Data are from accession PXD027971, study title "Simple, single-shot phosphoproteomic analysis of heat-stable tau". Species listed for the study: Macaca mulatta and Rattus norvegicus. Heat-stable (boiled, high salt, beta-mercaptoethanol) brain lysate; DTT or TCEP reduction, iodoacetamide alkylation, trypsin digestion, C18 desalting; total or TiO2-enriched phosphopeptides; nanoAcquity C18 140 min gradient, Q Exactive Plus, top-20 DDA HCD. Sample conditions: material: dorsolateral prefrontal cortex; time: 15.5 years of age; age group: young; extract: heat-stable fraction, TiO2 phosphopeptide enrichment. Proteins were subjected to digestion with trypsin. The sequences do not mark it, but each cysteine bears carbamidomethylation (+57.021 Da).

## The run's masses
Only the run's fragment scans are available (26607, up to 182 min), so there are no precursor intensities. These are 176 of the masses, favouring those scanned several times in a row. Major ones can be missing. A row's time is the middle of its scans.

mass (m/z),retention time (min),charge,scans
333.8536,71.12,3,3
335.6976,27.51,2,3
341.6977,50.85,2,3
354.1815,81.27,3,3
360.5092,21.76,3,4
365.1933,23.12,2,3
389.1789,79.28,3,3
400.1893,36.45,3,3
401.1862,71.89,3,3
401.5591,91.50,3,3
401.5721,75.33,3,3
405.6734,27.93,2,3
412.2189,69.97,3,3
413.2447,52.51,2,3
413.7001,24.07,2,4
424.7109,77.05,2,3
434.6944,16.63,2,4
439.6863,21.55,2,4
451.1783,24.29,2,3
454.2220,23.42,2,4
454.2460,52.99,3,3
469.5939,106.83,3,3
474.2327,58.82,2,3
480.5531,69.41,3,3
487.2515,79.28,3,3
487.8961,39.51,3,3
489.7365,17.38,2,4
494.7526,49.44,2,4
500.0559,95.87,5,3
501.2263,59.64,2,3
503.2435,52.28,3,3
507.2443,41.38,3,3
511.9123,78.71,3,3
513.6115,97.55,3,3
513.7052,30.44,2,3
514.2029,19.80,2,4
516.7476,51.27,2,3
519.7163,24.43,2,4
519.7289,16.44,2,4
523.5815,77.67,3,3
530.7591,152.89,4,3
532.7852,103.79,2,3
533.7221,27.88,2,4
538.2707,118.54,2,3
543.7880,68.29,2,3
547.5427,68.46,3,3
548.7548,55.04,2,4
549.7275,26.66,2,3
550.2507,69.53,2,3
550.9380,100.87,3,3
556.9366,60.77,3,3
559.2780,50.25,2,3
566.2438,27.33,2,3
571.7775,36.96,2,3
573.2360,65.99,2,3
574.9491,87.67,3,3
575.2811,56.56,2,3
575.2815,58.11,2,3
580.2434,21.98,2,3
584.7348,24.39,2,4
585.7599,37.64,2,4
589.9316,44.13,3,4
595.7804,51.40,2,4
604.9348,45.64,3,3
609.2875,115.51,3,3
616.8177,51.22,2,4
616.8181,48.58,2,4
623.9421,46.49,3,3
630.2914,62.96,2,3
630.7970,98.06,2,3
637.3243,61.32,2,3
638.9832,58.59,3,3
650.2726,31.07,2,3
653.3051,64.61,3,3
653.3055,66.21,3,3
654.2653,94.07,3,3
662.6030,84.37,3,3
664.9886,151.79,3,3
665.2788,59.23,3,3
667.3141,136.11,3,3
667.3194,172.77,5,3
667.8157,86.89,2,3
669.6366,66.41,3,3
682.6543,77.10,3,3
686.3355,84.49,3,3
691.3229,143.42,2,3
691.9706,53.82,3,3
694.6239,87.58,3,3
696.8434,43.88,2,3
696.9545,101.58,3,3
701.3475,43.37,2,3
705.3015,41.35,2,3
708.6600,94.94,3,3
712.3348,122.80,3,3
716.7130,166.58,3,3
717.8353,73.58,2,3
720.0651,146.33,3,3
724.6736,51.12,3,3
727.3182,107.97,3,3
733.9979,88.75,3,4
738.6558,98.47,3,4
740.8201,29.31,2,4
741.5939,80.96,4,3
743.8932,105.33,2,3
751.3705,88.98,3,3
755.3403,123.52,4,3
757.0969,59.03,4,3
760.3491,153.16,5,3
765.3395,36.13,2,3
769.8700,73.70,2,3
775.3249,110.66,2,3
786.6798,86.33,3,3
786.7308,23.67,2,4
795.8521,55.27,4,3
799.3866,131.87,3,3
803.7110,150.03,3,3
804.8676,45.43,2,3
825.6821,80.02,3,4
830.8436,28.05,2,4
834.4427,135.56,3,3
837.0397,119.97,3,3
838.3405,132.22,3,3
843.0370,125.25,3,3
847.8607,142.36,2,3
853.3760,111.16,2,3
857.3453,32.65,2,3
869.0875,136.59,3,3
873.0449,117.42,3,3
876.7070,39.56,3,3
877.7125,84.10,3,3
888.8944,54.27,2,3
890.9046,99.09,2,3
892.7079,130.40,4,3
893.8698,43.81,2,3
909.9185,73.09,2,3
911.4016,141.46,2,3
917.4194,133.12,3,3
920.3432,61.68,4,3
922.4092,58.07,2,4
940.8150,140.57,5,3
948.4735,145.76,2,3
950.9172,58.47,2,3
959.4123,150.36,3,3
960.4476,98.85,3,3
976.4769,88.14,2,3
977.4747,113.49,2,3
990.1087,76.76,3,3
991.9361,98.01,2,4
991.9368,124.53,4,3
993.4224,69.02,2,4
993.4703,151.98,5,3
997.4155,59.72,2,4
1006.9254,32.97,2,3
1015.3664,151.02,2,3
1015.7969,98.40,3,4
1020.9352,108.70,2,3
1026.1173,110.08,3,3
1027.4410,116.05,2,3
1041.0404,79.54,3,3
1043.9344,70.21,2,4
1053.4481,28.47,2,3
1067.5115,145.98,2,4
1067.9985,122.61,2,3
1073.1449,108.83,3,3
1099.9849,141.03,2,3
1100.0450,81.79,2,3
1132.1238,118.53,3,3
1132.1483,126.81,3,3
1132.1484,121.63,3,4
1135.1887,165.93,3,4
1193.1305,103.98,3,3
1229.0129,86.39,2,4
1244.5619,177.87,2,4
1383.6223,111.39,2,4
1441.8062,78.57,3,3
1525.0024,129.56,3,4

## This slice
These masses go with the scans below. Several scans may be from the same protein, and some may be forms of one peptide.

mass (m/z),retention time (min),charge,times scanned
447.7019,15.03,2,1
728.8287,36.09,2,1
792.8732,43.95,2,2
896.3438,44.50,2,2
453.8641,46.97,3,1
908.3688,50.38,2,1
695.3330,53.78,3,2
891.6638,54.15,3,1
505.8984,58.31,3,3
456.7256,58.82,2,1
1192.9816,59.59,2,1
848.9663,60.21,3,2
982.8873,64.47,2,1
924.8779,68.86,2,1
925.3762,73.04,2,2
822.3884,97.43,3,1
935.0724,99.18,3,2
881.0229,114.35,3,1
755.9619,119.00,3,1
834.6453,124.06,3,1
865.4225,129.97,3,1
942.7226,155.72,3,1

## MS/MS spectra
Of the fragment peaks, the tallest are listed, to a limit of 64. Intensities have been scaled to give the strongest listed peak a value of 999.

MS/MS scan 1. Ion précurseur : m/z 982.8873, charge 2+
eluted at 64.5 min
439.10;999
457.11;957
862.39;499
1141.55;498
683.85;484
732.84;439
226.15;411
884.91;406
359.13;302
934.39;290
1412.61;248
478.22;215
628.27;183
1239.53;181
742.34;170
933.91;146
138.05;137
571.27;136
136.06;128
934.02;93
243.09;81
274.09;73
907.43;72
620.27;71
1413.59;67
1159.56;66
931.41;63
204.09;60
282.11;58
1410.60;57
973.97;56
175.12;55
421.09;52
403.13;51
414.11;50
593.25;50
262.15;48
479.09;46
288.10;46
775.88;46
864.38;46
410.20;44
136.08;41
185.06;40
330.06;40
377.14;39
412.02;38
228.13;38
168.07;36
What it could be:
* S[+79.9663]MSDPKPLS[+79.9663]PTADESSR | leaning
* SMS[+79.9663]DPKPLS[+79.9663]PTADESSR | doubtful
These differ only in where the modification sits.
From: Protein piccolo (PCLO, F7HKA9)
Labelled peaks, taking the likeliest candidate:
439.10;999 ?
457.11;957 ?
862.39;499 y8
1141.55;498 y11-H3PO4
683.85;484 y13-H3PO4(2+)
732.84;439 y13(2+)
226.15;411 ?
884.91;406 ?
359.13;302 ?
934.39;290 ?
1412.61;248 ?
478.22;215 y4
628.27;183 b6-H3PO4
1239.53;181 y11
742.34;170 ?
933.91;146 precursor-H3PO4(2+)
138.05;137 ?
571.27;136 y11-H3PO4(2+)
136.06;128 ?
934.02;93 ?
243.09;81 ?
274.09;73 ?
907.43;72 ?
620.27;71 y11(2+)
1413.59;67 ?
1159.56;66 ?
931.41;63 y9-H3PO4
204.09;60 ?
282.11;58 ?
1410.60;57 ?
973.97;56 ?
175.12;55 y1
421.09;52 ?
403.13;51 b4-H3PO4
414.11;50 ?
593.25;50 y5
262.15;48 y2
479.09;46 ?
288.10;46 b3-H3PO4
775.88;46 ?
864.38;46 ?
410.20;44 ?
136.08;41 ?
185.06;40 ?
330.06;40 ?
377.14;39 ?
412.02;38 ?
228.13;38 ?
168.07;36 ?

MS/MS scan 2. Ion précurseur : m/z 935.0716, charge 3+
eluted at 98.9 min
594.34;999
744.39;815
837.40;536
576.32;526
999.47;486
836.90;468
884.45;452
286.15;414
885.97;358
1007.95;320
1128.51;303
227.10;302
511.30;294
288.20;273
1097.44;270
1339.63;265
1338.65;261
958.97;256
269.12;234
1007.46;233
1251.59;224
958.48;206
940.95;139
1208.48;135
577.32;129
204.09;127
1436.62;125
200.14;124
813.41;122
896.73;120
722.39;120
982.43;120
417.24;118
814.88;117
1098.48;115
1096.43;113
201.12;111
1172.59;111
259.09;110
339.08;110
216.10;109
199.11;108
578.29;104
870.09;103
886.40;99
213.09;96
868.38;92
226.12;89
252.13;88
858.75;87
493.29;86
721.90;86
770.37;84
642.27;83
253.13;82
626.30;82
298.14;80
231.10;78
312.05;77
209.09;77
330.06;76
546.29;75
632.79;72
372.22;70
What it could be:
* ERPKT[+79.9663]PPSNLS[+79.9663]PIEDAS[+79.9663]PTEELR | leaning
* ERPKTPPS[+79.9663]NLS[+79.9663]PIEDAS[+79.9663]PTEELR | doubtful
These differ only in where the modification sits.
From: Protein piccolo (PCLO, F7HKA9)
Labelled peaks, taking the likeliest candidate:
594.34;999 b5-H3PO4
744.39;815 y6
837.40;536 ?
576.32;526 ?
999.47;486 y9-H3PO4
836.90;468 ?
884.45;452 y8-H3PO4
286.15;414 b2
885.97;358 ?
1007.95;320 ?
1128.51;303 y10-H3PO4
227.10;302 ?
511.30;294 b4
288.20;273 y2
1097.44;270 y9
1339.63;265 ?
1338.65;261 y12-H3PO4
958.97;256 ?
269.12;234 b2-NH3
1007.46;233 y18-H3PO4(2+)
1251.59;224 ?
958.48;206 ?
940.95;139 ?
1208.48;135 y10-H2O
577.32;129 ?
204.09;127 ?
1436.62;125 y12
200.14;124 ?
813.41;122 y7-H3PO4
896.73;120 ?
722.39;120 ?
982.43;120 y8
417.24;118 y3
814.88;117 ?
1098.48;115 ?
1096.43;113 ?
201.12;111 ?
1172.59;111 ?
259.09;110 internal EE
339.08;110 ?
216.10;109 ?
199.11;108 internal PT
578.29;104 ?
870.09;103 ?
886.40;99 b7
213.09;96 internal TE-H2O
868.38;92 ?
226.12;89 ?
252.13;88 ?
858.75;87 ?
493.29;86 b4-H2O
721.90;86 ?
770.37;84 ?
642.27;83 ?
253.13;82 ?
626.30;82 ?
298.14;80 ?
231.10;78 internal TE
312.05;77 ?
209.09;77 ?
330.06;76 ?
546.29;75 y4
632.79;72 ?
372.22;70 ?

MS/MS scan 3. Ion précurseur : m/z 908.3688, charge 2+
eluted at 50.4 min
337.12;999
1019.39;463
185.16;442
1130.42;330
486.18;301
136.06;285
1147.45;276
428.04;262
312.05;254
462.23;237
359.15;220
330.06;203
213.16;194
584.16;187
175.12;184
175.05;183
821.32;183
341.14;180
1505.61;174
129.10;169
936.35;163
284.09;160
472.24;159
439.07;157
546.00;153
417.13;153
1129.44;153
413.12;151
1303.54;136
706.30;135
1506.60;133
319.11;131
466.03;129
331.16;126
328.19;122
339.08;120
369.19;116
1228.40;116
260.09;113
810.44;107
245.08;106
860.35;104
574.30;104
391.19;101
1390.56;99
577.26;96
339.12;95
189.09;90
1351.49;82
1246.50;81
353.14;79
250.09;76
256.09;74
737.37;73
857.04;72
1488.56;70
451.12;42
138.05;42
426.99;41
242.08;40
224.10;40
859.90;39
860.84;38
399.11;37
What it could be:
* IVDSGVQT[+79.9663]DDEDATDR | confident
From: Protein piccolo (PCLO, F7HKA9)
Labelled peaks:
337.12;999 ?
1019.39;463 y9-H3PO4
185.16;442 a2
1130.42;330 ?
486.18;301 ?
136.06;285 ?
1147.45;276 y10-H3PO4
428.04;262 ?
312.05;254 ?
462.23;237 y4
359.15;220 internal VDSG
330.06;203 ?
213.16;194 b2
584.16;187 ?
175.12;184 y1
175.05;183 ?
821.32;183 y7
341.14;180 ?
1505.61;174 ?
129.10;169 ?
936.35;163 y8
284.09;160 ?
472.24;159 b5
439.07;157 ?
546.00;153 ?
417.13;153 ?
1129.44;153 ?
413.12;151 ?
1303.54;136 y12-H3PO4
706.30;135 y6
1506.60;133 ?
319.11;131 ?
466.03;129 ?
331.16;126 ?
328.19;122 b3
339.08;120 ?
369.19;116 ?
1228.40;116 y10-NH3
260.09;113 internal DSG
810.44;107 ?
245.08;106 ?
860.35;104 ?
574.30;104 ?
391.19;101 y3
1390.56;99 y13-H3PO4
577.26;96 y5
339.12;95 ?
189.09;90 ?
1351.49;82 ?
1246.50;81 y11-H3PO4
353.14;79 ?
250.09;76 ?
256.09;74 ?
737.37;73 ?
857.04;72 ?
1488.56;70 ?
451.12;42 ?
138.05;42 ?
426.99;41 ?
242.08;40 internal DSG-H2O
224.10;40 ?
859.90;39 ?
860.84;38 ?
399.11;37 ?

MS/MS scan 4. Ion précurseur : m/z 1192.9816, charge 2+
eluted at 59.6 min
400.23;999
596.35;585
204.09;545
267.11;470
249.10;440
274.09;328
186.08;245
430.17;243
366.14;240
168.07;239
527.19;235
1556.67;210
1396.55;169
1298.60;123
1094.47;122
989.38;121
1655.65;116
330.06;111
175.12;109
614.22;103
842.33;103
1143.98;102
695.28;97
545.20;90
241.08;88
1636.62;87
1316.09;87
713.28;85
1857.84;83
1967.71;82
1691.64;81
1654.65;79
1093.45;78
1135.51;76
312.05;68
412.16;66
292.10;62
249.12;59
What it could be:
* EHYDSVEESSESENS[+79.9663]PVPQR | leaning
* EHYDSVEESSES[+79.9663]ENSPVPQR | doubtful
These differ only in where the modification sits.
From: Protein piccolo (PCLO, F7HKA9)
Labelled peaks, taking the likeliest candidate:
400.23;999 y3
596.35;585 y5
204.09;545 ?
267.11;470 b2
249.10;440 b2-H2O
274.09;328 ?
186.08;245 ?
430.17;243 b3
366.14;240 ?
168.07;239 ?
527.19;235 b4-H2O
1556.67;210 y14-H3PO4
1396.55;169 y12
1298.60;123 y12-H3PO4
1094.47;122 ?
989.38;121 b8
1655.65;116 y14 13C
330.06;111 ?
175.12;109 y1
614.22;103 b5-H2O
842.33;103 b7-H2O
1143.98;102 precursor-H3PO4(2+)
695.28;97 ?
545.20;90 b4
241.08;88 ?
1636.62;87 y14-H2O
1316.09;87 ?
713.28;85 b6-H2O
1857.84;83 ?
1967.71;82 b17-H2O
1691.64;81 b15-H3PO4
1654.65;79 y14
1093.45;78 y9
1135.51;76 ?
312.05;68 ?
412.16;66 b3-H2O
292.10;62 ?
249.12;59 ?

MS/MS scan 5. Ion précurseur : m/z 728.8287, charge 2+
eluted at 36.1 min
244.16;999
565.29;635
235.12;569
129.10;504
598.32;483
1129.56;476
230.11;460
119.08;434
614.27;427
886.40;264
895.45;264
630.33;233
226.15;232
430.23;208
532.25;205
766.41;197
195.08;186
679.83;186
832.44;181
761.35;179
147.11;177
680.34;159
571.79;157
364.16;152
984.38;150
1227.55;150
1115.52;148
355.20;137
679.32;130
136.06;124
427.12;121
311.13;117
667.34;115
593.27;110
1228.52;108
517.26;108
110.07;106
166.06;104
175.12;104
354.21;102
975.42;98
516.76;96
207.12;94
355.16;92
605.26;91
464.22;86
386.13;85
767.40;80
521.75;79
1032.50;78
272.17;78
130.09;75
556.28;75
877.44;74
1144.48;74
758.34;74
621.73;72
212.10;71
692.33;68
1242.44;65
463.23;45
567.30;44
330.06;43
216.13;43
What it could be:
* TQPHEVS[+79.9663]PEQPK | confident
From: Protein piccolo (PCLO, F7HKA9)
Labelled peaks:
244.16;999 y2
565.29;635 y10-H3PO4(2+)
235.12;569 internal PH
129.10;504 y1-H2O
598.32;483 y5
1129.56;476 y10-H3PO4
230.11;460 b2
119.08;434 ?
614.27;427 y10(2+)
886.40;264 ?
895.45;264 y8-H3PO4
630.33;233 ?
226.15;232 y2-H2O
430.23;208 ?
532.25;205 ?
766.41;197 y7-H3PO4
195.08;186 ?
679.83;186 precursor-H3PO4(2+)
832.44;181 ?
761.35;179 b7-H3PO4
147.11;177 y1
680.34;159 ?
571.79;157 ?
364.16;152 internal PHE
984.38;150 ?
1227.55;150 ?
1115.52;148 ?
355.20;137 y3-NH3
679.32;130 ?
136.06;124 ?
427.12;121 ?
311.13;117 ?
667.34;115 y6-H3PO4
593.27;110 b5
1228.52;108 ?
517.26;108 y9-H3PO4(2+) 13C
110.07;106 imm H
166.06;104 ?
175.12;104 ?
354.21;102 y3-H2O
975.42;98 y8-H2O
516.76;96 y9-H3PO4(2+)
207.12;94 internal PH-CO
355.16;92 internal PEQ
605.26;91 y10-H2O(2+)
464.22;86 b4
386.13;85 ?
767.40;80 ?
521.75;79 ?
1032.50;78 y9-H3PO4
272.17;78 ?
130.09;75 y1-NH3
556.28;75 ?
877.44;74 ?
1144.48;74 ?
758.34;74 ?
621.73;72 ?
212.10;71 b2-H2O
692.33;68 b6
1242.44;65 ?
463.23;45 internal PHEV
567.30;44 ?
330.06;43 ?
216.13;43 ?

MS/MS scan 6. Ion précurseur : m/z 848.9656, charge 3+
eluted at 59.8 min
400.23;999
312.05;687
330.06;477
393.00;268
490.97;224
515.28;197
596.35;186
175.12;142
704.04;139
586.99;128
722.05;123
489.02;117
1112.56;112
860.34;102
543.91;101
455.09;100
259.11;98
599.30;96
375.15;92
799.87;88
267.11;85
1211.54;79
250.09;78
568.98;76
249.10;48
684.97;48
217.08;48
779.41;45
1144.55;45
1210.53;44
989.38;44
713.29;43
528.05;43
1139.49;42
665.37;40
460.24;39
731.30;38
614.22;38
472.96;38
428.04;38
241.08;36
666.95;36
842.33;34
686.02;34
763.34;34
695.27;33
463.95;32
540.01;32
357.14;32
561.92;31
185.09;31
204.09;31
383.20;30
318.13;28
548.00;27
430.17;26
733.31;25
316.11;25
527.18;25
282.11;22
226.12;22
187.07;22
What it could be:
* EHYDSVEES[+79.9663]SES[+79.9663]ENS[+79.9663]PVPQR | tentative
* EHYDSVEESS[+79.9663]ES[+79.9663]ENS[+79.9663]PVPQR | doubtful
* EHYDSVEES[+79.9663]S[+79.9663]ESENS[+79.9663]PVPQR | doubtful
These differ only in where the modification sits.
From: Protein piccolo (PCLO, F7HKA9)
Labelled peaks, taking the likeliest candidate:
400.23;999 y3
312.05;687 ?
330.06;477 ?
393.00;268 ?
490.97;224 ?
515.28;197 ?
596.35;186 y5
175.12;142 y1
704.04;139 ?
586.99;128 ?
722.05;123 ?
489.02;117 ?
1112.56;112 ?
860.34;102 b7
543.91;101 ?
455.09;100 ?
259.11;98 ?
599.30;96 ?
375.15;92 ?
799.87;88 ?
267.11;85 b2
1211.54;79 ?
250.09;78 ?
568.98;76 ?
249.10;48 b2-H2O
684.97;48 ?
217.08;48 ?
779.41;45 y7-H3PO4
1144.55;45 ?
1210.53;44 ?
989.38;44 b8
713.29;43 b6-H2O
528.05;43 ?
1139.49;42 ?
665.37;40 y6-H3PO4
460.24;39 ?
731.30;38 b6
614.22;38 b5-H2O
472.96;38 ?
428.04;38 ?
241.08;36 ?
666.95;36 ?
842.33;34 b7-H2O
686.02;34 ?
763.34;34 ?
695.27;33 ?
463.95;32 ?
540.01;32 ?
357.14;32 ?
561.92;31 ?
185.09;31 ?
204.09;31 ?
383.20;30 y3-NH3
318.13;28 ?
548.00;27 ?
430.17;26 b3
733.31;25 ?
316.11;25 ?
527.18;25 b4-H2O
282.11;22 ?
226.12;22 ?
187.07;22 ?

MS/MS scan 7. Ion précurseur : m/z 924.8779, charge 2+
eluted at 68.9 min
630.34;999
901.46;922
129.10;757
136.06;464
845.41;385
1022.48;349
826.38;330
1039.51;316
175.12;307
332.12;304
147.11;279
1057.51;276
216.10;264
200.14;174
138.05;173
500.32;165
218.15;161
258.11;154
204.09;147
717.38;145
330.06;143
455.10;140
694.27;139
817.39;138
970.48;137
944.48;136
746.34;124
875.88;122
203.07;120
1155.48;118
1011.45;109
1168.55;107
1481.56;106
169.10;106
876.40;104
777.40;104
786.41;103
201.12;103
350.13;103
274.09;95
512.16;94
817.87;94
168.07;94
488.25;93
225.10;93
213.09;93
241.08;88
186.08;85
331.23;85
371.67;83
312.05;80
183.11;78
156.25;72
What it could be:
* DSFSQESS[+79.9663]PSSPSDLAK | fairly confident
From: Protein piccolo (PCLO, F7HKA9)
Labelled peaks:
630.34;999 y6
901.46;922 y9
129.10;757 y1-H2O
136.06;464 ?
845.41;385 ?
1022.48;349 ?
826.38;330 ?
1039.51;316 ?
175.12;307 ?
332.12;304 b3-H2O
147.11;279 y1
1057.51;276 y11-H3PO4
216.10;264 ?
200.14;174 y2-H2O
138.05;173 ?
500.32;165 ?
218.15;161 y2
258.11;154 ?
204.09;147 ?
717.38;145 y7
330.06;143 ?
455.10;140 ?
694.27;139 b6
817.39;138 ?
970.48;137 y10-H3PO4
944.48;136 ?
746.34;124 ?
875.88;122 precursor-H3PO4(2+)
203.07;120 b2
1155.48;118 y11
1011.45;109 ?
1168.55;107 ?
1481.56;106 ?
169.10;106 ?
876.40;104 ?
777.40;104 ?
786.41;103 y8-H2O
201.12;103 y2-NH3
350.13;103 b3
274.09;95 ?
512.16;94 ?
817.87;94 ?
168.07;94 ?
488.25;93 ?
225.10;93 ?
213.09;93 ?
241.08;88 ?
186.08;85 ?
331.23;85 y3
371.67;83 ?
312.05;80 ?
183.11;78 ?
156.25;72 ?

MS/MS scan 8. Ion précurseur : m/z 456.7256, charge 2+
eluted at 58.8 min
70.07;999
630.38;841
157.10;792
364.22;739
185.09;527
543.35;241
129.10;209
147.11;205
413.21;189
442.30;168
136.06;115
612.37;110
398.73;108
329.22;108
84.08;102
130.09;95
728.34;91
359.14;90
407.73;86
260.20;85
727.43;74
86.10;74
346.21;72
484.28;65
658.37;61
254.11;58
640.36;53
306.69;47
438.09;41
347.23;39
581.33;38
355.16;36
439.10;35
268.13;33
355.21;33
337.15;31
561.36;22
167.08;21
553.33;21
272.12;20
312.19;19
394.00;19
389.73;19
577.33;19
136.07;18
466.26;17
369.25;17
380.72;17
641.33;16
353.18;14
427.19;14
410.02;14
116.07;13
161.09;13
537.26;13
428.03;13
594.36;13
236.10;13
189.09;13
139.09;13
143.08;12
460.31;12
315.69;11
What it could be:
* SPSTIS[+79.9663]LK | leaning
* SPST[+79.9663]ISLK | doubtful
These differ only in where the modification sits.
From: Protein piccolo (PCLO, F7HKA9)
Labelled peaks, taking the likeliest candidate:
70.07;999 imm P
630.38;841 y6-H3PO4
157.10;792 a2
364.22;739 y7-H3PO4(2+)
185.09;527 b2
543.35;241 y5-H3PO4
129.10;209 y1-H2O
147.11;205 y1
413.21;189 y7(2+)
442.30;168 y4-H3PO4
136.06;115 ?
612.37;110 ?
398.73;108 ?
329.22;108 y3-H3PO4
84.08;102 imm K-NH3
130.09;95 y1-NH3
728.34;91 ?
359.14;90 ?
407.73;86 precursor-H3PO4(2+)
260.20;85 y2
727.43;74 y7-H3PO4
86.10;74 imm L/I
346.21;72 ?
484.28;65 ?
658.37;61 ?
254.11;58 b3-H2O
640.36;53 ?
306.69;47 ?
438.09;41 ?
347.23;39 ?
581.33;38 ?
355.16;36 b4-H2O
439.10;35 ?
268.13;33 ?
355.21;33 ?
337.15;31 ?
561.36;22 ?
167.08;21 b2-H2O
553.33;21 ?
272.12;20 b3
312.19;19 ?
394.00;19 ?
389.73;19 ?
577.33;19 ?
136.07;18 ?
466.26;17 ?
369.25;17 ?
380.72;17 ?
641.33;16 y5
353.18;14 ?
427.19;14 y3
410.02;14 ?
116.07;13 ?
161.09;13 internal ST-CO
537.26;13 ?
428.03;13 ?
594.36;13 ?
236.10;13 ?
189.09;13 internal ST
139.09;13 ?
143.08;12 ?
460.31;12 ?
315.69;11 y6-H3PO4(2+)

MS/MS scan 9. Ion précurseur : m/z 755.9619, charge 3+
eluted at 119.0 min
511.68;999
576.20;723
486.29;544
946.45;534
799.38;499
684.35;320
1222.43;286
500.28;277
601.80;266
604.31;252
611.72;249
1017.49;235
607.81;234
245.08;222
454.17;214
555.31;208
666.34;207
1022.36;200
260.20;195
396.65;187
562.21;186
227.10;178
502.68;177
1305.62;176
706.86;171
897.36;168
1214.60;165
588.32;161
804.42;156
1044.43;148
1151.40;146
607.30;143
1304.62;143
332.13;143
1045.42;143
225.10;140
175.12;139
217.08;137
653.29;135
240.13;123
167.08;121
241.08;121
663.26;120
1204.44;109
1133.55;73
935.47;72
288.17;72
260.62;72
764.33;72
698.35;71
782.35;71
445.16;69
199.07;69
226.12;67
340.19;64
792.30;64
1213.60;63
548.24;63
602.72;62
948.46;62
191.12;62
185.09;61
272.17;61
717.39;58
What it could be:
* HSWHDEDDEAFDES[+79.9663]PELK | confident
From: Protein piccolo (PCLO, F7HKA9)
Labelled peaks:
511.68;999 b8(2+)
576.20;723 b9(2+)
486.29;544 y4
946.45;534 y8-H3PO4
799.38;499 y7-H3PO4
684.35;320 y6-H3PO4
1222.43;286 b10
500.28;277 ?
601.80;266 ?
604.31;252 ?
611.72;249 b10(2+)
1017.49;235 y9-H3PO4
607.81;234 ?
245.08;222 internal DE
454.17;214 b7(2+)
555.31;208 y5-H3PO4
666.34;207 ?
1022.36;200 b8
260.20;195 y2
396.65;187 b6(2+)
562.21;186 ?
227.10;178 internal PE
502.68;177 b8-H2O(2+)
1305.62;176 ?
706.86;171 ?
897.36;168 y7
1214.60;165 ?
588.32;161 ?
804.42;156 ?
1044.43;148 y8
1151.40;146 b9
607.30;143 ?
1304.62;143 ?
332.13;143 b5(2+)
1045.42;143 ?
225.10;140 b2
175.12;139 ?
217.08;137 internal DE-CO
653.29;135 y5
240.13;123 ?
167.08;121 ?
241.08;121 ?
663.26;120 b5
1204.44;109 ?
1133.55;73 ?
935.47;72 ?
288.17;72 ?
260.62;72 ?
764.33;72 y6-H2O
698.35;71 ?
782.35;71 ?
445.16;69 b7-H2O(2+)
199.07;69 ?
226.12;67 ?
340.19;64 internal PEL
792.30;64 b6
1213.60;63 ?
548.24;63 b4
602.72;62 b10-H2O(2+)
948.46;62 ?
191.12;62 ?
185.09;61 ?
272.17;61 ?
717.39;58 ?

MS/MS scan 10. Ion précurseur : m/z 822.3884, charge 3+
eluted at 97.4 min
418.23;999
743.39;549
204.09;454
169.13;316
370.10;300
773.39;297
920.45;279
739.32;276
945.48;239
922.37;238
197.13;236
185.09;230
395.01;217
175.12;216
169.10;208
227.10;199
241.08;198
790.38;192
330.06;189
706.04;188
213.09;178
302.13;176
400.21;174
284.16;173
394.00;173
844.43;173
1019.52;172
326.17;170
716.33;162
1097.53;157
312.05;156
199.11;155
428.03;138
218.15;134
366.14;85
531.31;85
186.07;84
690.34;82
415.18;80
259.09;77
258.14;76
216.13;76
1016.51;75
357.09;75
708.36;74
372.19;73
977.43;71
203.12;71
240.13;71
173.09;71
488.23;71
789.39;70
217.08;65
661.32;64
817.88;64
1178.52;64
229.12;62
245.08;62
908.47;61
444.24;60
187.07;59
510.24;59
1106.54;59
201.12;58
What it could be:
* MVKPTTDFVSSSS[+79.9663]ATTPDIPSSK isolated at M+2 | doubtful
* MVKPTTDFVSSS[+79.9663]SATTPDIPSSK isolated at M+2 | doubtful
* MVKPTTDFVSS[+79.9663]SSATTPDIPSSK isolated at M+2 | doubtful
These differ only in where the modification sits.
From: Protein piccolo (PCLO, F7HKA9)
Labelled peaks, taking the likeliest candidate:
418.23;999 y4
743.39;549 y7
204.09;454 ?
169.13;316 ?
370.10;300 ?
773.39;297 b7
920.45;279 b8
739.32;276 ?
945.48;239 y9
922.37;238 ?
197.13;236 ?
185.09;230 ?
395.01;217 ?
175.12;216 ?
169.10;208 ?
227.10;199 ?
241.08;198 ?
790.38;192 ?
330.06;189 ?
706.04;188 ?
213.09;178 ?
302.13;176 ?
400.21;174 y4-H2O
284.16;173 ?
394.00;173 ?
844.43;173 y8
1019.52;172 b9
326.17;170 internal PDI
716.33;162 ?
1097.53;157 ?
312.05;156 ?
199.11;155 ?
428.03;138 ?
218.15;134 ?
366.14;85 ?
531.31;85 y5
186.07;84 ?
690.34;82 ?
415.18;80 internal PTTD
259.09;77 ?
258.14;76 ?
216.13;76 y2-H2O
1016.51;75 y10
357.09;75 ?
708.36;74 ?
372.19;73 y7(2+)
977.43;71 ?
203.12;71 a2
240.13;71 ?
173.09;71 ?
488.23;71 ?
789.39;70 ?
217.08;65 ?
661.32;64 internal PTTDFV
817.88;64 ?
1178.52;64 ?
229.12;62 ?
245.08;62 ?
908.47;61 ?
444.24;60 ?
187.07;59 ?
510.24;59 ?
1106.54;59 b10
201.12;58 ?

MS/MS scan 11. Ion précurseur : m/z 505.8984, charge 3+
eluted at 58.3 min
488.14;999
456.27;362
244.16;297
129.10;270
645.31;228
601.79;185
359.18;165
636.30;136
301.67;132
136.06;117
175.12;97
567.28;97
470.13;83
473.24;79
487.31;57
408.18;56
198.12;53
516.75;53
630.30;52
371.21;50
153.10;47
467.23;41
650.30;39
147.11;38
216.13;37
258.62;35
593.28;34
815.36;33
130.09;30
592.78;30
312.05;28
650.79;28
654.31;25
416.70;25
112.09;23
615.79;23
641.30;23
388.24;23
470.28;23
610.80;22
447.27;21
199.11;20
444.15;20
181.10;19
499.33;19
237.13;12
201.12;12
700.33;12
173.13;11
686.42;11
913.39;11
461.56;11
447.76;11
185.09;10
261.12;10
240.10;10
What it could be:
* KSS[+79.9663]TSIDDDVGRR | fairly confident
From: Protein piccolo (PCLO, F7HKA9)
Labelled peaks:
488.14;999 ?
456.27;362 ?
244.16;297 y4(2+)
129.10;270 ?
645.31;228 y12-H3PO4(2+)
601.79;185 y11-H3PO4(2+)
359.18;165 y6(2+)
636.30;136 ?
301.67;132 y5(2+)
136.06;117 ?
175.12;97 y1
567.28;97 y10(2+)
470.13;83 ?
473.24;79 y8(2+)
487.31;57 y4
408.18;56 ?
198.12;53 b2-H2O
516.75;53 y9(2+)
630.30;52 ?
371.21;50 y3-NH3
153.10;47 ?
467.23;41 ?
650.30;39 ?
147.11;38 ?
216.13;37 b2
258.62;35 ?
593.28;34 ?
815.36;33 y7-NH3
130.09;30 ?
592.78;30 ?
312.05;28 ?
650.79;28 ?
654.31;25 ?
416.70;25 y7(2+)
112.09;23 imm R-NH3
615.79;23 ?
641.30;23 ?
388.24;23 y3
470.28;23 y4-NH3
610.80;22 ?
447.27;21 ?
199.11;20 b2-NH3
444.15;20 ?
181.10;19 ?
499.33;19 ?
237.13;12 ?
201.12;12 ?
700.33;12 y6-NH3
173.13;11 ?
686.42;11 ?
913.39;11 ?
461.56;11 ?
447.76;11 ?
185.09;10 ?
261.12;10 ?
240.10;10 ?

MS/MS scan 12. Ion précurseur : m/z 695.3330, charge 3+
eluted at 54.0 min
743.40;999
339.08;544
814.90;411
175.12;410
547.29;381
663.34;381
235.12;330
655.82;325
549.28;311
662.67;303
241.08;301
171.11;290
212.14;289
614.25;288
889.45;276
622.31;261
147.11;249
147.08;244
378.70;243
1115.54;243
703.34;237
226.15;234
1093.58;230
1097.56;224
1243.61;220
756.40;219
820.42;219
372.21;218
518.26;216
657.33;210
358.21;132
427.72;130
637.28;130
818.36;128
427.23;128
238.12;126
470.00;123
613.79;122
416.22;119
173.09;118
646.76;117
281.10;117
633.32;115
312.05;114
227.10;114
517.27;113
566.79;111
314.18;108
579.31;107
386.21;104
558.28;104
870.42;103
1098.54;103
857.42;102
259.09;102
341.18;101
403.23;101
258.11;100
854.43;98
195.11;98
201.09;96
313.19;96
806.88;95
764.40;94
What it could be:
* KTQPHEVS[+79.9663]PEQPKDQQK | confident
From: Protein piccolo (PCLO, F7HKA9)
Labelled peaks:
743.40;999 y6
339.08;544 ?
814.90;411 y14-H3PO4(2+)
175.12;410 ?
547.29;381 ?
663.34;381 ?
235.12;330 internal PH
655.82;325 ?
549.28;311 y9(2+)
662.67;303 precursor-H3PO4(3+)
241.08;301 ?
171.11;290 ?
212.14;289 b2-H2O
614.25;288 ?
889.45;276 b8-H3PO4
622.31;261 b11-H3PO4(2+)
147.11;249 y1
147.08;244 ?
378.70;243 ?
1115.54;243 b10-H3PO4
703.34;237 ?
226.15;234 internal PK
1093.58;230 ?
1097.56;224 y9
1243.61;220 b11-H3PO4
756.40;219 ?
820.42;219 b7
372.21;218 y6(2+)
518.26;216 y4
657.33;210 ?
358.21;132 b3
427.72;130 y7-NH3(2+)
637.28;130 ?
818.36;128 ?
427.23;128 y7-H2O(2+)
238.12;126 ?
470.00;123 ?
613.79;122 ?
416.22;119 ?
173.09;118 ?
646.76;117 ?
281.10;117 ?
633.32;115 ?
312.05;114 ?
227.10;114 internal PE
517.27;113 ?
566.79;111 ?
314.18;108 ?
579.31;107 ?
386.21;104 y3-NH3
558.28;104 b10-H3PO4(2+)
870.42;103 ?
1098.54;103 ?
857.42;102 ?
259.09;102 ?
341.18;101 b3-NH3
403.23;101 y3
258.11;100 internal EQ
854.43;98 y7-NH3
195.11;98 ?
201.09;96 ?
313.19;96 ?
806.88;95 ?
764.40;94 ?

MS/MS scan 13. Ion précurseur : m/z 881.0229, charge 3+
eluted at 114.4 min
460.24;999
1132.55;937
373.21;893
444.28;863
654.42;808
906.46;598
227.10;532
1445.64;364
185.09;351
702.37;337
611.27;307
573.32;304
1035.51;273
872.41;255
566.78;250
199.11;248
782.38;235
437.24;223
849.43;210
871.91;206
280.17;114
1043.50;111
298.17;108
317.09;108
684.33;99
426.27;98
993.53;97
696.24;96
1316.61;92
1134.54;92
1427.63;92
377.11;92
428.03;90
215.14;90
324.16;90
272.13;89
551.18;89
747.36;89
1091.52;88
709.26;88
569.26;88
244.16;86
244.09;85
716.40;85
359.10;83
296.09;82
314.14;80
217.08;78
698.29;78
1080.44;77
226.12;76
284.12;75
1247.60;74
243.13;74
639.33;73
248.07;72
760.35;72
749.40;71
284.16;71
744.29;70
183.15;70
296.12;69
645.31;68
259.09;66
What it could be:
* SSCSEYSPSIES[+79.9663]DPEGFEISPEK | tentative
* SSCSEYSPS[+79.9663]IESDPEGFEISPEK | doubtful
* SSCSEYS[+79.9663]PSIESDPEGFEISPEK | doubtful
These differ only in where the modification sits.
From: Protein piccolo (PCLO, F7HKA9)
Labelled peaks, taking the likeliest candidate:
460.24;999 y4
1132.55;937 y10
373.21;893 y3
444.28;863 ?
654.42;808 ?
906.46;598 y8
227.10;532 internal PE
1445.64;364 y13-H3PO4
185.09;351 internal SP
702.37;337 y6
611.27;307 ?
573.32;304 y5
1035.51;273 y9
872.41;255 y16-H3PO4(2+) 13C
566.78;250 y10(2+)
199.11;248 internal PE-CO
782.38;235 ?
437.24;223 ?
849.43;210 y7
871.91;206 y16-H3PO4(2+)
280.17;114 internal PSI-H2O
1043.50;111 ?
298.17;108 internal PSI
317.09;108 b3-H2O
684.33;99 ?
426.27;98 ?
993.53;97 ?
696.24;96 ?
1316.61;92 y12-H3PO4
1134.54;92 ?
1427.63;92 ?
377.11;92 internal CSE
428.03;90 ?
215.14;90 internal IE-CO
324.16;90 ?
272.13;89 internal SPS
551.18;89 b5
747.36;89 ?
1091.52;88 ?
709.26;88 ?
569.26;88 ?
244.16;86 ?
244.09;85 ?
716.40;85 ?
359.10;83 internal CSE-H2O
296.09;82 ?
314.14;80 internal SPE
217.08;78 internal SE
698.29;78 ?
1080.44;77 b10-H2O
226.12;76 ?
284.12;75 internal PEG
1247.60;74 ?
243.13;74 internal IE
639.33;73 ?
248.07;72 internal SC
760.35;72 ?
749.40;71 ?
284.16;71 ?
744.29;70 ?
183.15;70 ?
296.12;69 internal SPE-H2O
645.31;68 ?
259.09;66 ?

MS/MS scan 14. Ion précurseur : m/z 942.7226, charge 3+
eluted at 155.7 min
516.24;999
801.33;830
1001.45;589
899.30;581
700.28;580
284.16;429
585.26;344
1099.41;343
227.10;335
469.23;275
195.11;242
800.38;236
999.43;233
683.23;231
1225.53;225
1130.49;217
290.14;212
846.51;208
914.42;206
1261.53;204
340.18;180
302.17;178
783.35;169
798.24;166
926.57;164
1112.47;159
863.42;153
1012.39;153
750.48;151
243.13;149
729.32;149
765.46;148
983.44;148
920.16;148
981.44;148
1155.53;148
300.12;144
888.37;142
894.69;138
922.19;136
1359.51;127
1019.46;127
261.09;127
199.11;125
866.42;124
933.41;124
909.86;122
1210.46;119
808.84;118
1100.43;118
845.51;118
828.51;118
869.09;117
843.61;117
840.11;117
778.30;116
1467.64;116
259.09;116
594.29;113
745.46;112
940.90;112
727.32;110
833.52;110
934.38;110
What it could be:
* TSLYFEEEPELEMESLTDS[+79.9663]PEDR | confident
From: Protein piccolo (PCLO, F7HKA9)
Labelled peaks:
516.24;999 y4
801.33;830 y13(2+)
1001.45;589 y9-H3PO4
899.30;581 y7
700.28;580 y6-H3PO4
284.16;429 b3-H2O
585.26;344 y5-H3PO4
1099.41;343 y9
227.10;335 internal EP
469.23;275 internal EPEL
195.11;242 ?
800.38;236 ?
999.43;233 b8
683.23;231 y5
1225.53;225 b10
1130.49;217 y10-H3PO4
290.14;212 y2
846.51;208 ?
914.42;206 y8-H3PO4
1261.53;204 y11-H3PO4
340.18;180 internal PEL
302.17;178 b3
783.35;169 ?
798.24;166 ?
926.57;164 ?
1112.47;159 ?
863.42;153 ?
1012.39;153 y8
750.48;151 ?
243.13;149 internal EL
729.32;149 ?
765.46;148 ?
983.44;148 ?
920.16;148 ?
981.44;148 ?
1155.53;148 ?
300.12;144 ?
888.37;142 ?
894.69;138 ?
922.19;136 ?
1359.51;127 y11
1019.46;127 ?
261.09;127 internal EM
199.11;125 internal EP-CO
866.42;124 ?
933.41;124 ?
909.86;122 ?
1210.46;119 y10-H2O
808.84;118 ?
1100.43;118 ?
845.51;118 ?
828.51;118 ?
869.09;117 ?
843.61;117 ?
840.11;117 ?
778.30;116 ?
1467.64;116 b12
259.09;116 internal EE
594.29;113 b5-H2O
745.46;112 ?
940.90;112 ?
727.32;110 ?
833.52;110 ?
934.38;110 ?

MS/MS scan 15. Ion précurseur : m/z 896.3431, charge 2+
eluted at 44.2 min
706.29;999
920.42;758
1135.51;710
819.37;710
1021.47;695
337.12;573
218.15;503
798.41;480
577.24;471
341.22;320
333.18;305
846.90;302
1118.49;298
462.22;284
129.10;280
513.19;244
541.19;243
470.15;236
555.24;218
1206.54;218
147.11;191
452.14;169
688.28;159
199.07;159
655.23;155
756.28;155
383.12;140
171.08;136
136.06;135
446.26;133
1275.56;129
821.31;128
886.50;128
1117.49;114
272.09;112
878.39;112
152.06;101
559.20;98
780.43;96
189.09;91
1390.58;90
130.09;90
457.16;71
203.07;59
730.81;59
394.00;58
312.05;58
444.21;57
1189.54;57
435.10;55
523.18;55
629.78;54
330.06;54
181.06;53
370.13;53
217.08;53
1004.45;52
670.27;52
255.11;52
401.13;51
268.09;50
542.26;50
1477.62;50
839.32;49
What it could be:
* ESSDS[+79.9663]ANTTIEDEDAK | tentative
* ESS[+79.9663]DSANTTIEDEDAK | tentative
These differ only in where the modification sits.
From: calcium/calmodulin-dependent protein kinase (CAMK2B, F6PKZ8)
Labelled peaks, taking the likeliest candidate:
706.29;999 y6
920.42;758 y8
1135.51;710 y10
819.37;710 y7
1021.47;695 y9
337.12;573 ?
218.15;503 y2
798.41;480 ?
577.24;471 y5
341.22;320 ?
333.18;305 y3
846.90;302 ?
1118.49;298 y10-NH3
462.22;284 y4
129.10;280 y1-H2O
513.19;244 ?
541.19;243 ?
470.15;236 ?
555.24;218 ?
1206.54;218 y11
147.11;191 y1
452.14;169 ?
688.28;159 y6-H2O
199.07;159 b2-H2O
655.23;155 ?
756.28;155 ?
383.12;140 ?
171.08;136 ?
136.06;135 ?
446.26;133 ?
1275.56;129 y12-H3PO4
821.31;128 ?
886.50;128 ?
1117.49;114 y10-H2O
272.09;112 ?
878.39;112 ?
152.06;101 ?
559.20;98 b6-H3PO4
780.43;96 ?
189.09;91 a2
1390.58;90 ?
130.09;90 y1-NH3
457.16;71 ?
203.07;59 internal SD
730.81;59 ?
394.00;58 ?
312.05;58 ?
444.21;57 y4-H2O
1189.54;57 ?
435.10;55 ?
523.18;55 ?
629.78;54 ?
330.06;54 ?
181.06;53 ?
370.13;53 ?
217.08;53 b2
1004.45;52 ?
670.27;52 ?
255.11;52 ?
401.13;51 b4-H2O
268.09;50 ?
542.26;50 ?
1477.62;50 y14-H3PO4
839.32;49 ?

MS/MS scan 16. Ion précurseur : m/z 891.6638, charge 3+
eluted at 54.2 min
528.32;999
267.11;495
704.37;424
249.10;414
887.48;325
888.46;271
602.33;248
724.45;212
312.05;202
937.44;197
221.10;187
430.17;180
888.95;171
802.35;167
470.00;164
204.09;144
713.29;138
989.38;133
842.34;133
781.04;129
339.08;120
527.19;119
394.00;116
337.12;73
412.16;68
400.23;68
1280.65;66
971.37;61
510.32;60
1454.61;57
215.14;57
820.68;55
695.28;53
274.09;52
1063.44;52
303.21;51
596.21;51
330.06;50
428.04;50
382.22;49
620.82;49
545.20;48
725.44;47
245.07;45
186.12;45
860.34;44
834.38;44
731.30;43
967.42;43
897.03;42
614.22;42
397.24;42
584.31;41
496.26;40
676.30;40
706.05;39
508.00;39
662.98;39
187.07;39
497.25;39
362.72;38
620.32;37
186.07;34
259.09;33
What it could be:
* EHYDSVEESS[+79.9663]ES[+79.9663]ENS[+79.9663]PVPQRK | tentative
* EHYDSVEES[+79.9663]SES[+79.9663]ENS[+79.9663]PVPQRK | doubtful
* EHYDSVEES[+79.9663]S[+79.9663]ESENS[+79.9663]PVPQRK | doubtful
These differ only in where the modification sits.
From: Protein piccolo (PCLO, F7HKA9)
Labelled peaks, taking the likeliest candidate:
528.32;999 y4
267.11;495 b2
704.37;424 ?
249.10;414 b2-H2O
887.48;325 ?
888.46;271 ?
602.33;248 ?
724.45;212 y6
312.05;202 ?
937.44;197 ?
221.10;187 ?
430.17;180 b3
888.95;171 ?
802.35;167 ?
470.00;164 ?
204.09;144 ?
713.29;138 b6-H2O
989.38;133 b8
842.34;133 b7-H2O
781.04;129 ?
339.08;120 ?
527.19;119 b4-H2O
394.00;116 ?
337.12;73 ?
412.16;68 b3-H2O
400.23;68 ?
1280.65;66 ?
971.37;61 b8-H2O
510.32;60 y4-H2O
1454.61;57 ?
215.14;57 ?
820.68;55 ?
695.28;53 ?
274.09;52 ?
1063.44;52 ?
303.21;51 y2
596.21;51 ?
330.06;50 ?
428.04;50 ?
382.22;49 internal PQR
620.82;49 ?
545.20;48 b4
725.44;47 ?
245.07;45 ?
186.12;45 ?
860.34;44 b7
834.38;44 ?
731.30;43 b6
967.42;43 ?
897.03;42 ?
614.22;42 b5-H2O
397.24;42 y7-H3PO4(2+)
584.31;41 ?
496.26;40 ?
676.30;40 ?
706.05;39 ?
508.00;39 ?
662.98;39 ?
187.07;39 ?
497.25;39 ?
362.72;38 y6(2+)
620.32;37 ?
186.07;34 ?
259.09;33 internal EE

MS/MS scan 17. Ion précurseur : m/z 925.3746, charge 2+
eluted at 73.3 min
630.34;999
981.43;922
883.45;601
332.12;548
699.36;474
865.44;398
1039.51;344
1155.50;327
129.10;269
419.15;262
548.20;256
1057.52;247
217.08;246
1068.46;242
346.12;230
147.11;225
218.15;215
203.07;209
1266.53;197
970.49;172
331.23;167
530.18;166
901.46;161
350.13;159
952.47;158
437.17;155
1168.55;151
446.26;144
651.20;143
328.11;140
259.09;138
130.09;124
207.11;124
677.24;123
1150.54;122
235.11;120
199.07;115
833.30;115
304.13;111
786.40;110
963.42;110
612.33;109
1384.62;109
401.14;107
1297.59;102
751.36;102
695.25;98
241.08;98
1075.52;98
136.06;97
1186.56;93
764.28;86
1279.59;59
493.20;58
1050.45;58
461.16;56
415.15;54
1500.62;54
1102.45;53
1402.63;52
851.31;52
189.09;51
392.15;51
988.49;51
What it could be:
* DSFSQESSPSS[+79.9663]PSDLAK isolated at M+1 | fairly confident
From: Protein piccolo (PCLO, F7HKA9)
Labelled peaks:
630.34;999 y6
981.43;922 y9
883.45;601 y9-H3PO4
332.12;548 b3-H2O
699.36;474 y7-H3PO4
865.44;398 ?
1039.51;344 ?
1155.50;327 y11
129.10;269 y1-H2O
419.15;262 b4-H2O
548.20;256 b5-NH3
1057.52;247 y11-H3PO4
217.08;246 internal ES
1068.46;242 y10
346.12;230 ?
147.11;225 y1
218.15;215 y2
203.07;209 b2
1266.53;197 ?
970.49;172 ?
331.23;167 y3
530.18;166 ?
901.46;161 ?
350.13;159 b3
952.47;158 ?
437.17;155 b4
1168.55;151 ?
446.26;144 y4
651.20;143 internal PSS[+79.9663]PSD
328.11;140 ?
259.09;138 ?
130.09;124 y1-NH3
207.11;124 internal SF-CO
677.24;123 b6-NH3
1150.54;122 ?
235.11;120 internal SF
199.07;115 internal ES-H2O
833.30;115 ?
304.13;111 ?
786.40;110 y8-H3PO4
963.42;110 y9-H2O
612.33;109 y6-H2O
1384.62;109 ?
401.14;107 ?
1297.59;102 ?
751.36;102 ?
695.25;98 ?
241.08;98 ?
1075.52;98 ?
136.06;97 ?
1186.56;93 y12-H3PO4
764.28;86 ?
1279.59;59 ?
493.20;58 ?
1050.45;58 y10-H2O
461.16;56 ?
415.15;54 ?
1500.62;54 ?
1102.45;53 ?
1402.63;52 ?
851.31;52 b8-NH3
189.09;51 internal ES-CO
392.15;51 ?
988.49;51 ?

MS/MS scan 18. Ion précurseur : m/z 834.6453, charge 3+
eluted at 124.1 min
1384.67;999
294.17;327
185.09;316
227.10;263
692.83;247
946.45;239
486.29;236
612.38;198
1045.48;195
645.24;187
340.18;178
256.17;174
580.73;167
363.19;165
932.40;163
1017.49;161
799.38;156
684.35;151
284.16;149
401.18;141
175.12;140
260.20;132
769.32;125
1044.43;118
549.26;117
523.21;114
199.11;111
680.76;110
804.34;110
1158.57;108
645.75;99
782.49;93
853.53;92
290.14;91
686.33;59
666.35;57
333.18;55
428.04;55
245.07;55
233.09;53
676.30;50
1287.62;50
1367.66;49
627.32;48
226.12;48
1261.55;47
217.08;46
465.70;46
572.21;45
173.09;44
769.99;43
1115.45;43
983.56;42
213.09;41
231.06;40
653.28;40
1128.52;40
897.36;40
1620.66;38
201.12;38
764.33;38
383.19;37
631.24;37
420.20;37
Against scan 9, this peptide measures about 236.05 Da heavier. Shared peaks include that scan's y2, y4, y5, y7 and y8.
What it could be:
* RHS[+79.9663]WHDEDDEAFDES[+79.9663]PELK | confident
From: Protein piccolo (PCLO, F7HKA9)
Labelled peaks:
1384.67;999 ?
294.17;327 b2
185.09;316 ?
227.10;263 ?
692.83;247 ?
946.45;239 y8-H3PO4
486.29;236 y4
612.38;198 ?
1045.48;195 ?
645.24;187 b10-H3PO4(2+)
340.18;178 internal PEL
256.17;174 ?
580.73;167 b9-H3PO4(2+)
363.19;165 b3-H3PO4
932.40;163 ?
1017.49;161 y9-H3PO4
799.38;156 y7-H3PO4
684.35;151 y6-H3PO4
284.16;149 ?
401.18;141 b6-H3PO4(2+)
175.12;140 ?
260.20;132 y2
769.32;125 ?
1044.43;118 y8
549.26;117 b4-H3PO4
523.21;114 b8-H3PO4(2+)
199.11;111 ?
680.76;110 b11-H3PO4(2+)
804.34;110 ?
1158.57;108 ?
645.75;99 ?
782.49;93 ?
853.53;92 ?
290.14;91 ?
686.33;59 b5-H3PO4
666.35;57 ?
333.18;55 ?
428.04;55 ?
245.07;55 ?
233.09;53 ?
676.30;50 ?
1287.62;50 ?
1367.66;49 ?
627.32;48 ?
226.12;48 ?
1261.55;47 y11-H3PO4
217.08;46 ?
465.70;46 b7-H3PO4(2+)
572.21;45 b8(2+)
173.09;44 ?
769.99;43 ?
1115.45;43 y9
983.56;42 ?
213.09;41 ?
231.06;40 ?
653.28;40 y5
1128.52;40 ?
897.36;40 y7
1620.66;38 y14-H3PO4
201.12;38 ?
764.33;38 y6-H2O
383.19;37 ?
631.24;37 ?
420.20;37 ?

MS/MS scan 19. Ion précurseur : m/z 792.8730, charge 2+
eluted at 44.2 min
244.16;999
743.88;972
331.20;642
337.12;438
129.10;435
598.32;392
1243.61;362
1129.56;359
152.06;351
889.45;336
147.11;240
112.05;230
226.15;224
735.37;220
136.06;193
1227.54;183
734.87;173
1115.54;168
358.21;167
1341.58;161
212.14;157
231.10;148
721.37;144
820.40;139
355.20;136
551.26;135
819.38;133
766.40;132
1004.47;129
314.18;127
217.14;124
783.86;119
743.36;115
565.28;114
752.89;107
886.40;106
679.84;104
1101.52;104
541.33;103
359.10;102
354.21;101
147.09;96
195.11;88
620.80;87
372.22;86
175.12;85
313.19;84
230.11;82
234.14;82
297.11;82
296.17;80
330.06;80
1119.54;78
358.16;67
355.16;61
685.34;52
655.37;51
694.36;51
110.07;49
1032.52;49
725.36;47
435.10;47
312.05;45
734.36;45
Against scan 5, the neutral mass is about 128.09 Da heavier. Recurring here: scan 5's y1, y2 and y5. Shifted by that mass: scan 5's b2 to 358.21 (b3 here).
What it could be:
* KTQPHEVS[+79.9663]PEQPK | confident
From: Protein piccolo (PCLO, F7HKA9)
Labelled peaks:
244.16;999 y2
743.88;972 precursor-H3PO4(2+)
331.20;642 ?
337.12;438 ?
129.10;435 y1-H2O
598.32;392 y5
1243.61;362 b11-H3PO4
1129.56;359 y10-H3PO4
152.06;351 ?
889.45;336 b8-H3PO4
147.11;240 y1
112.05;230 ?
226.15;224 y2-H2O
735.37;220 ?
136.06;193 ?
1227.54;183 y10
734.87;173 ?
1115.54;168 b10-H3PO4
358.21;167 b3
1341.58;161 b11
212.14;157 b2-H2O
231.10;148 ?
721.37;144 ?
820.40;139 ?
355.20;136 y3-NH3
551.26;135 ?
819.38;133 ?
766.40;132 y7-H3PO4
1004.47;129 ?
314.18;127 ?
217.14;124 ?
783.86;119 precursor-H2O(2+)
743.36;115 ?
565.28;114 y10-H3PO4(2+)
752.89;107 ?
886.40;106 ?
679.84;104 y12-H3PO4(2+)
1101.52;104 ?
541.33;103 ?
359.10;102 ?
354.21;101 y3-H2O
147.09;96 ?
195.11;88 ?
620.80;87 ?
372.22;86 y3
175.12;85 ?
313.19;84 ?
230.11;82 internal TQ
234.14;82 ?
297.11;82 ?
296.17;80 ?
330.06;80 ?
1119.54;78 ?
358.16;67 ?
355.16;61 internal PEQ
685.34;52 ?
655.37;51 ?
694.36;51 ?
110.07;49 imm H
1032.52;49 ?
725.36;47 ?
435.10;47 ?
312.05;45 ?
734.36;45 ?

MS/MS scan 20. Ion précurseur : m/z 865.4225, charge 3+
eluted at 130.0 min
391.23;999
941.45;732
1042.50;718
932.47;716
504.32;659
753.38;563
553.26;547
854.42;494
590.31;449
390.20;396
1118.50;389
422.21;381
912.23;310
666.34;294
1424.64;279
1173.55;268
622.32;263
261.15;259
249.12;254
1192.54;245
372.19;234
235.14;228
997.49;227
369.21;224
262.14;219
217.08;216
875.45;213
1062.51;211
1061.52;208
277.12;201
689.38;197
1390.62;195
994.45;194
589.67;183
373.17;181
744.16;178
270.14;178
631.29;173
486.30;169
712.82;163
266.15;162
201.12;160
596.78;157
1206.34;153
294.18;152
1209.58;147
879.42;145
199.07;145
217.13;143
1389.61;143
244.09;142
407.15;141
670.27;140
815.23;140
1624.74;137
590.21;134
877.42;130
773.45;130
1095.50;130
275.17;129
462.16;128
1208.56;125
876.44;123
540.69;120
What it could be:
* VYKLPTAVSLYS[+79.9663]PTDEQSIM[+15.9949]QK | fairly confident
* VYKLPTAVS[+79.9663]LYSPTDEQSIM[+15.9949]QK | doubtful
These differ only in where the modification sits.
From: Protein piccolo (PCLO, F7HKA9)
Labelled peaks, taking the likeliest candidate:
391.23;999 b3
941.45;732 ?
1042.50;718 ?
932.47;716 ?
504.32;659 b4
753.38;563 ?
553.26;547 ?
854.42;494 ?
590.31;449 ?
390.20;396 ?
1118.50;389 ?
422.21;381 y3
912.23;310 ?
666.34;294 ?
1424.64;279 y12-H3PO4
1173.55;268 ?
622.32;263 y5
261.15;259 ?
249.12;254 ?
1192.54;245 y10
372.19;234 ?
235.14;228 a2
997.49;227 ?
369.21;224 internal PTAV
262.14;219 ?
217.08;216 ?
875.45;213 ?
1062.51;211 ?
1061.52;208 ?
277.12;201 ?
689.38;197 ?
1390.62;195 ?
994.45;194 y8
589.67;183 ?
373.17;181 ?
744.16;178 ?
270.14;178 internal PTA
631.29;173 y11-H3PO4(2+)
486.30;169 b4-H2O
712.82;163 y12-H3PO4(2+)
266.15;162 ?
201.12;160 ?
596.78;157 y10(2+)
1206.34;153 ?
294.18;152 ?
1209.58;147 ?
879.42;145 y7
199.07;145 ?
217.13;143 ?
1389.61;143 ?
244.09;142 ?
407.15;141 ?
670.27;140 ?
815.23;140 ?
1624.74;137 y14-H3PO4
590.21;134 ?
877.42;130 ?
773.45;130 b7
1095.50;130 y9
275.17;129 y2
462.16;128 ?
1208.56;125 ?
876.44;123 ?
540.69;120 ?

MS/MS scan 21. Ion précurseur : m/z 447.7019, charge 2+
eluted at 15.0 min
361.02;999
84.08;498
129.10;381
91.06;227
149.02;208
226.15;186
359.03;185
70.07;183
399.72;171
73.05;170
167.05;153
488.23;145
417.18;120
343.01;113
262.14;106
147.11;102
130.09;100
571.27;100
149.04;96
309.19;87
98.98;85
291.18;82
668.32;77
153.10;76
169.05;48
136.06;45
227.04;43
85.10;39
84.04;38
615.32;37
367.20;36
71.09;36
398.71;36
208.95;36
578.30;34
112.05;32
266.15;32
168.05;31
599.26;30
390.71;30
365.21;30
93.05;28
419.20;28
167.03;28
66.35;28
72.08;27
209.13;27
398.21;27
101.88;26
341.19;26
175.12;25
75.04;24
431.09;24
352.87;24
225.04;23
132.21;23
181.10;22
What it could be:
* KPT[+79.9663]PEDK | confident
From: Protein piccolo (PCLO, F7HKA9)
Labelled peaks:
361.02;999 ?
84.08;498 imm K-NH3
129.10;381 y1-H2O
91.06;227 ?
149.02;208 ?
226.15;186 b2
359.03;185 ?
70.07;183 imm P
399.72;171 ?
73.05;170 ?
167.05;153 ?
488.23;145 y4
417.18;120 ?
343.01;113 ?
262.14;106 y2
147.11;102 y1
130.09;100 y1-NH3
571.27;100 y5-H3PO4
149.04;96 ?
309.19;87 b3-H3PO4
98.98;85 ?
291.18;82 ?
668.32;77 y6-H3PO4
153.10;76 ?
169.05;48 ?
136.06;45 ?
227.04;43 ?
85.10;39 ?
84.04;38 imm E-H2O
615.32;37 ?
367.20;36 ?
71.09;36 ?
398.71;36 precursor-H3PO4(2+)
208.95;36 ?
578.30;34 ?
112.05;32 ?
266.15;32 ?
168.05;31 ?
599.26;30 ?
390.71;30 ?
365.21;30 ?
93.05;28 ?
419.20;28 ?
167.03;28 ?
66.35;28 ?
72.08;27 ?
209.13;27 b2-NH3
398.21;27 ?
101.88;26 ?
341.19;26 ?
175.12;25 ?
75.04;24 ?
431.09;24 ?
352.87;24 ?
225.04;23 ?
132.21;23 ?
181.10;22 ?

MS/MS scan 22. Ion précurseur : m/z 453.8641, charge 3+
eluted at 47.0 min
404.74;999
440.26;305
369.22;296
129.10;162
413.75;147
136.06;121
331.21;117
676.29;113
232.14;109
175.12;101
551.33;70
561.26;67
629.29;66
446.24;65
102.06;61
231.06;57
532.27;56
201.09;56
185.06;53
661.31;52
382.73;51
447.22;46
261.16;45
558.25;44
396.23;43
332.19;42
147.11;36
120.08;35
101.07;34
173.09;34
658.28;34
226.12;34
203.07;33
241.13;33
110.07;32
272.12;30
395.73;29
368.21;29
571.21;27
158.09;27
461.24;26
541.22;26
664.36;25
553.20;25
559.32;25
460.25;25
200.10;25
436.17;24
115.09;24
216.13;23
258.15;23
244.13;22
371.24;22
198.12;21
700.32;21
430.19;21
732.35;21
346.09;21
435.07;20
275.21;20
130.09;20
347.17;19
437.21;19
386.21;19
Against scan 11, the neutral mass is about 156.10 Da lighter. Shared peaks include scan 11's b2 and y1. Moved by the same mass: scan 11's y3 to 232.14 (y2 here), y4 to 331.21 (y3 here).
What it could be:
* KSS[+79.9663]TSIDDDVGR | tentative
* KSSTS[+79.9663]IDDDVGR | doubtful
* KSST[+79.9663]SIDDDVGR | doubtful
* KS[+79.9663]STSIDDDVGR | doubtful
These differ only in where the modification sits.
From: Protein piccolo (PCLO, F7HKA9)
Labelled peaks, taking the likeliest candidate:
404.74;999 ?
440.26;305 ?
369.22;296 ?
129.10;162 ?
413.75;147 ?
136.06;121 ?
331.21;117 y3
676.29;113 y6
232.14;109 y2
175.12;101 y1
551.33;70 ?
561.26;67 y5
629.29;66 ?
446.24;65 y4
102.06;61 ?
231.06;57 ?
532.27;56 ?
201.09;56 ?
185.06;53 ?
661.31;52 ?
382.73;51 ?
447.22;46 ?
261.16;45 ?
558.25;44 ?
396.23;43 ?
332.19;42 ?
147.11;36 ?
120.08;35 ?
101.07;34 ?
173.09;34 ?
658.28;34 y6-H2O
226.12;34 ?
203.07;33 ?
241.13;33 ?
110.07;32 ?
272.12;30 ?
395.73;29 ?
368.21;29 ?
571.21;27 b5
158.09;27 y1-NH3
461.24;26 ?
541.22;26 ?
664.36;25 ?
553.20;25 b5-H2O
559.32;25 ?
460.25;25 ?
200.10;25 ?
436.17;24 ?
115.09;24 ?
216.13;23 b2
258.15;23 ?
244.13;22 ?
371.24;22 ?
198.12;21 b2-H2O
700.32;21 ?
430.19;21 y8-NH3(2+)
732.35;21 ?
346.09;21 ?
435.07;20 ?
275.21;20 ?
130.09;20 ?
347.17;19 ?
437.21;19 ?
386.21;19 b4-H3PO4
Further peaks fit a co-eluting peptide: KDDAQAAEAEANK/3 at m/z 454.22, with y1 147.11, b2 244.13, y2 261.16, y4 461.24, y5 532.27, b5 558.25, b6 629.29, y6 661.31, b7 700.32, y7 732.35

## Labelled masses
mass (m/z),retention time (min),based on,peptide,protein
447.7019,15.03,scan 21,KPT[+79.9663]PEDK,PCLO
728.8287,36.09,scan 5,TQPHEVS[+79.9663]PEQPK,PCLO
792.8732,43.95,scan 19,KTQPHEVS[+79.9663]PEQPK,PCLO
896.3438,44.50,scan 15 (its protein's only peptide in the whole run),ESSDS[+79.9663]ANTTIEDEDAK (site uncertain),CAMK2B (rests on one peptide)
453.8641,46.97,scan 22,KSS[+79.9663]TSIDDDVGR (site uncertain),PCLO
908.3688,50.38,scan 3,IVDSGVQT[+79.9663]DDEDATDR,PCLO
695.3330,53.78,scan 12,KTQPHEVS[+79.9663]PEQPKDQQK,PCLO
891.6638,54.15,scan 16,EHYDSVEESS[+79.9663]ES[+79.9663]ENS[+79.9663]PVPQRK (site uncertain),PCLO
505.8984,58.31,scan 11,KSS[+79.9663]TSIDDDVGRR,PCLO
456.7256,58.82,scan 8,SPSTIS[+79.9663]LK (site uncertain),PCLO
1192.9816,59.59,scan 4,EHYDSVEESSESENS[+79.9663]PVPQR (site uncertain),PCLO
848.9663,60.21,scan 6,EHYDSVEES[+79.9663]SES[+79.9663]ENS[+79.9663]PVPQR (site uncertain),PCLO
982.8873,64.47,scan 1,S[+79.9663]MSDPKPLS[+79.9663]PTADESSR (site uncertain),PCLO
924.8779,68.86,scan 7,DSFSQESS[+79.9663]PSSPSDLAK,PCLO
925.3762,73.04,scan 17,DSFSQESSPSS[+79.9663]PSDLAK isolated at M+1,PCLO
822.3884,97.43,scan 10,MVKPTTDFVSSSS[+79.9663]ATTPDIPSSK isolated at M+2 (site uncertain),PCLO
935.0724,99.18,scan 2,ERPKT[+79.9663]PPSNLS[+79.9663]PIEDAS[+79.9663]PTEELR (site uncertain),PCLO
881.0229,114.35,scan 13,SSCSEYSPSIES[+79.9663]DPEGFEISPEK (site uncertain),PCLO
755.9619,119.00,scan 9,HSWHDEDDEAFDES[+79.9663]PELK,PCLO
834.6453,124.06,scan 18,RHS[+79.9663]WHDEDDEAFDES[+79.9663]PELK,PCLO
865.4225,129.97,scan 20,VYKLPTAVSLYS[+79.9663]PTDEQSIM[+15.9949]QK (site uncertain),PCLO
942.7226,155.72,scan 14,TSLYFEEEPELEMESLTDS[+79.9663]PEDR,PCLO

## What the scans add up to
- Scans 1, 2, 3, 4, 5, 6, 7, 8, 9, 10, 11, 12, 13, 14, 16, 17, 18, 19, 20, 21 and 22: 19 peptides of Protein piccolo (PCLO, F7HKA9). These scans cover residues 129-136, 738-760, 1218-1224, 1373-1389, 1413-1429, 1486-1506, 1592-1622, 1667-1689, 1799-1821, 1832-1854, 1861-1882, 3418-3433 and 3656-3672 of its 5181 residues.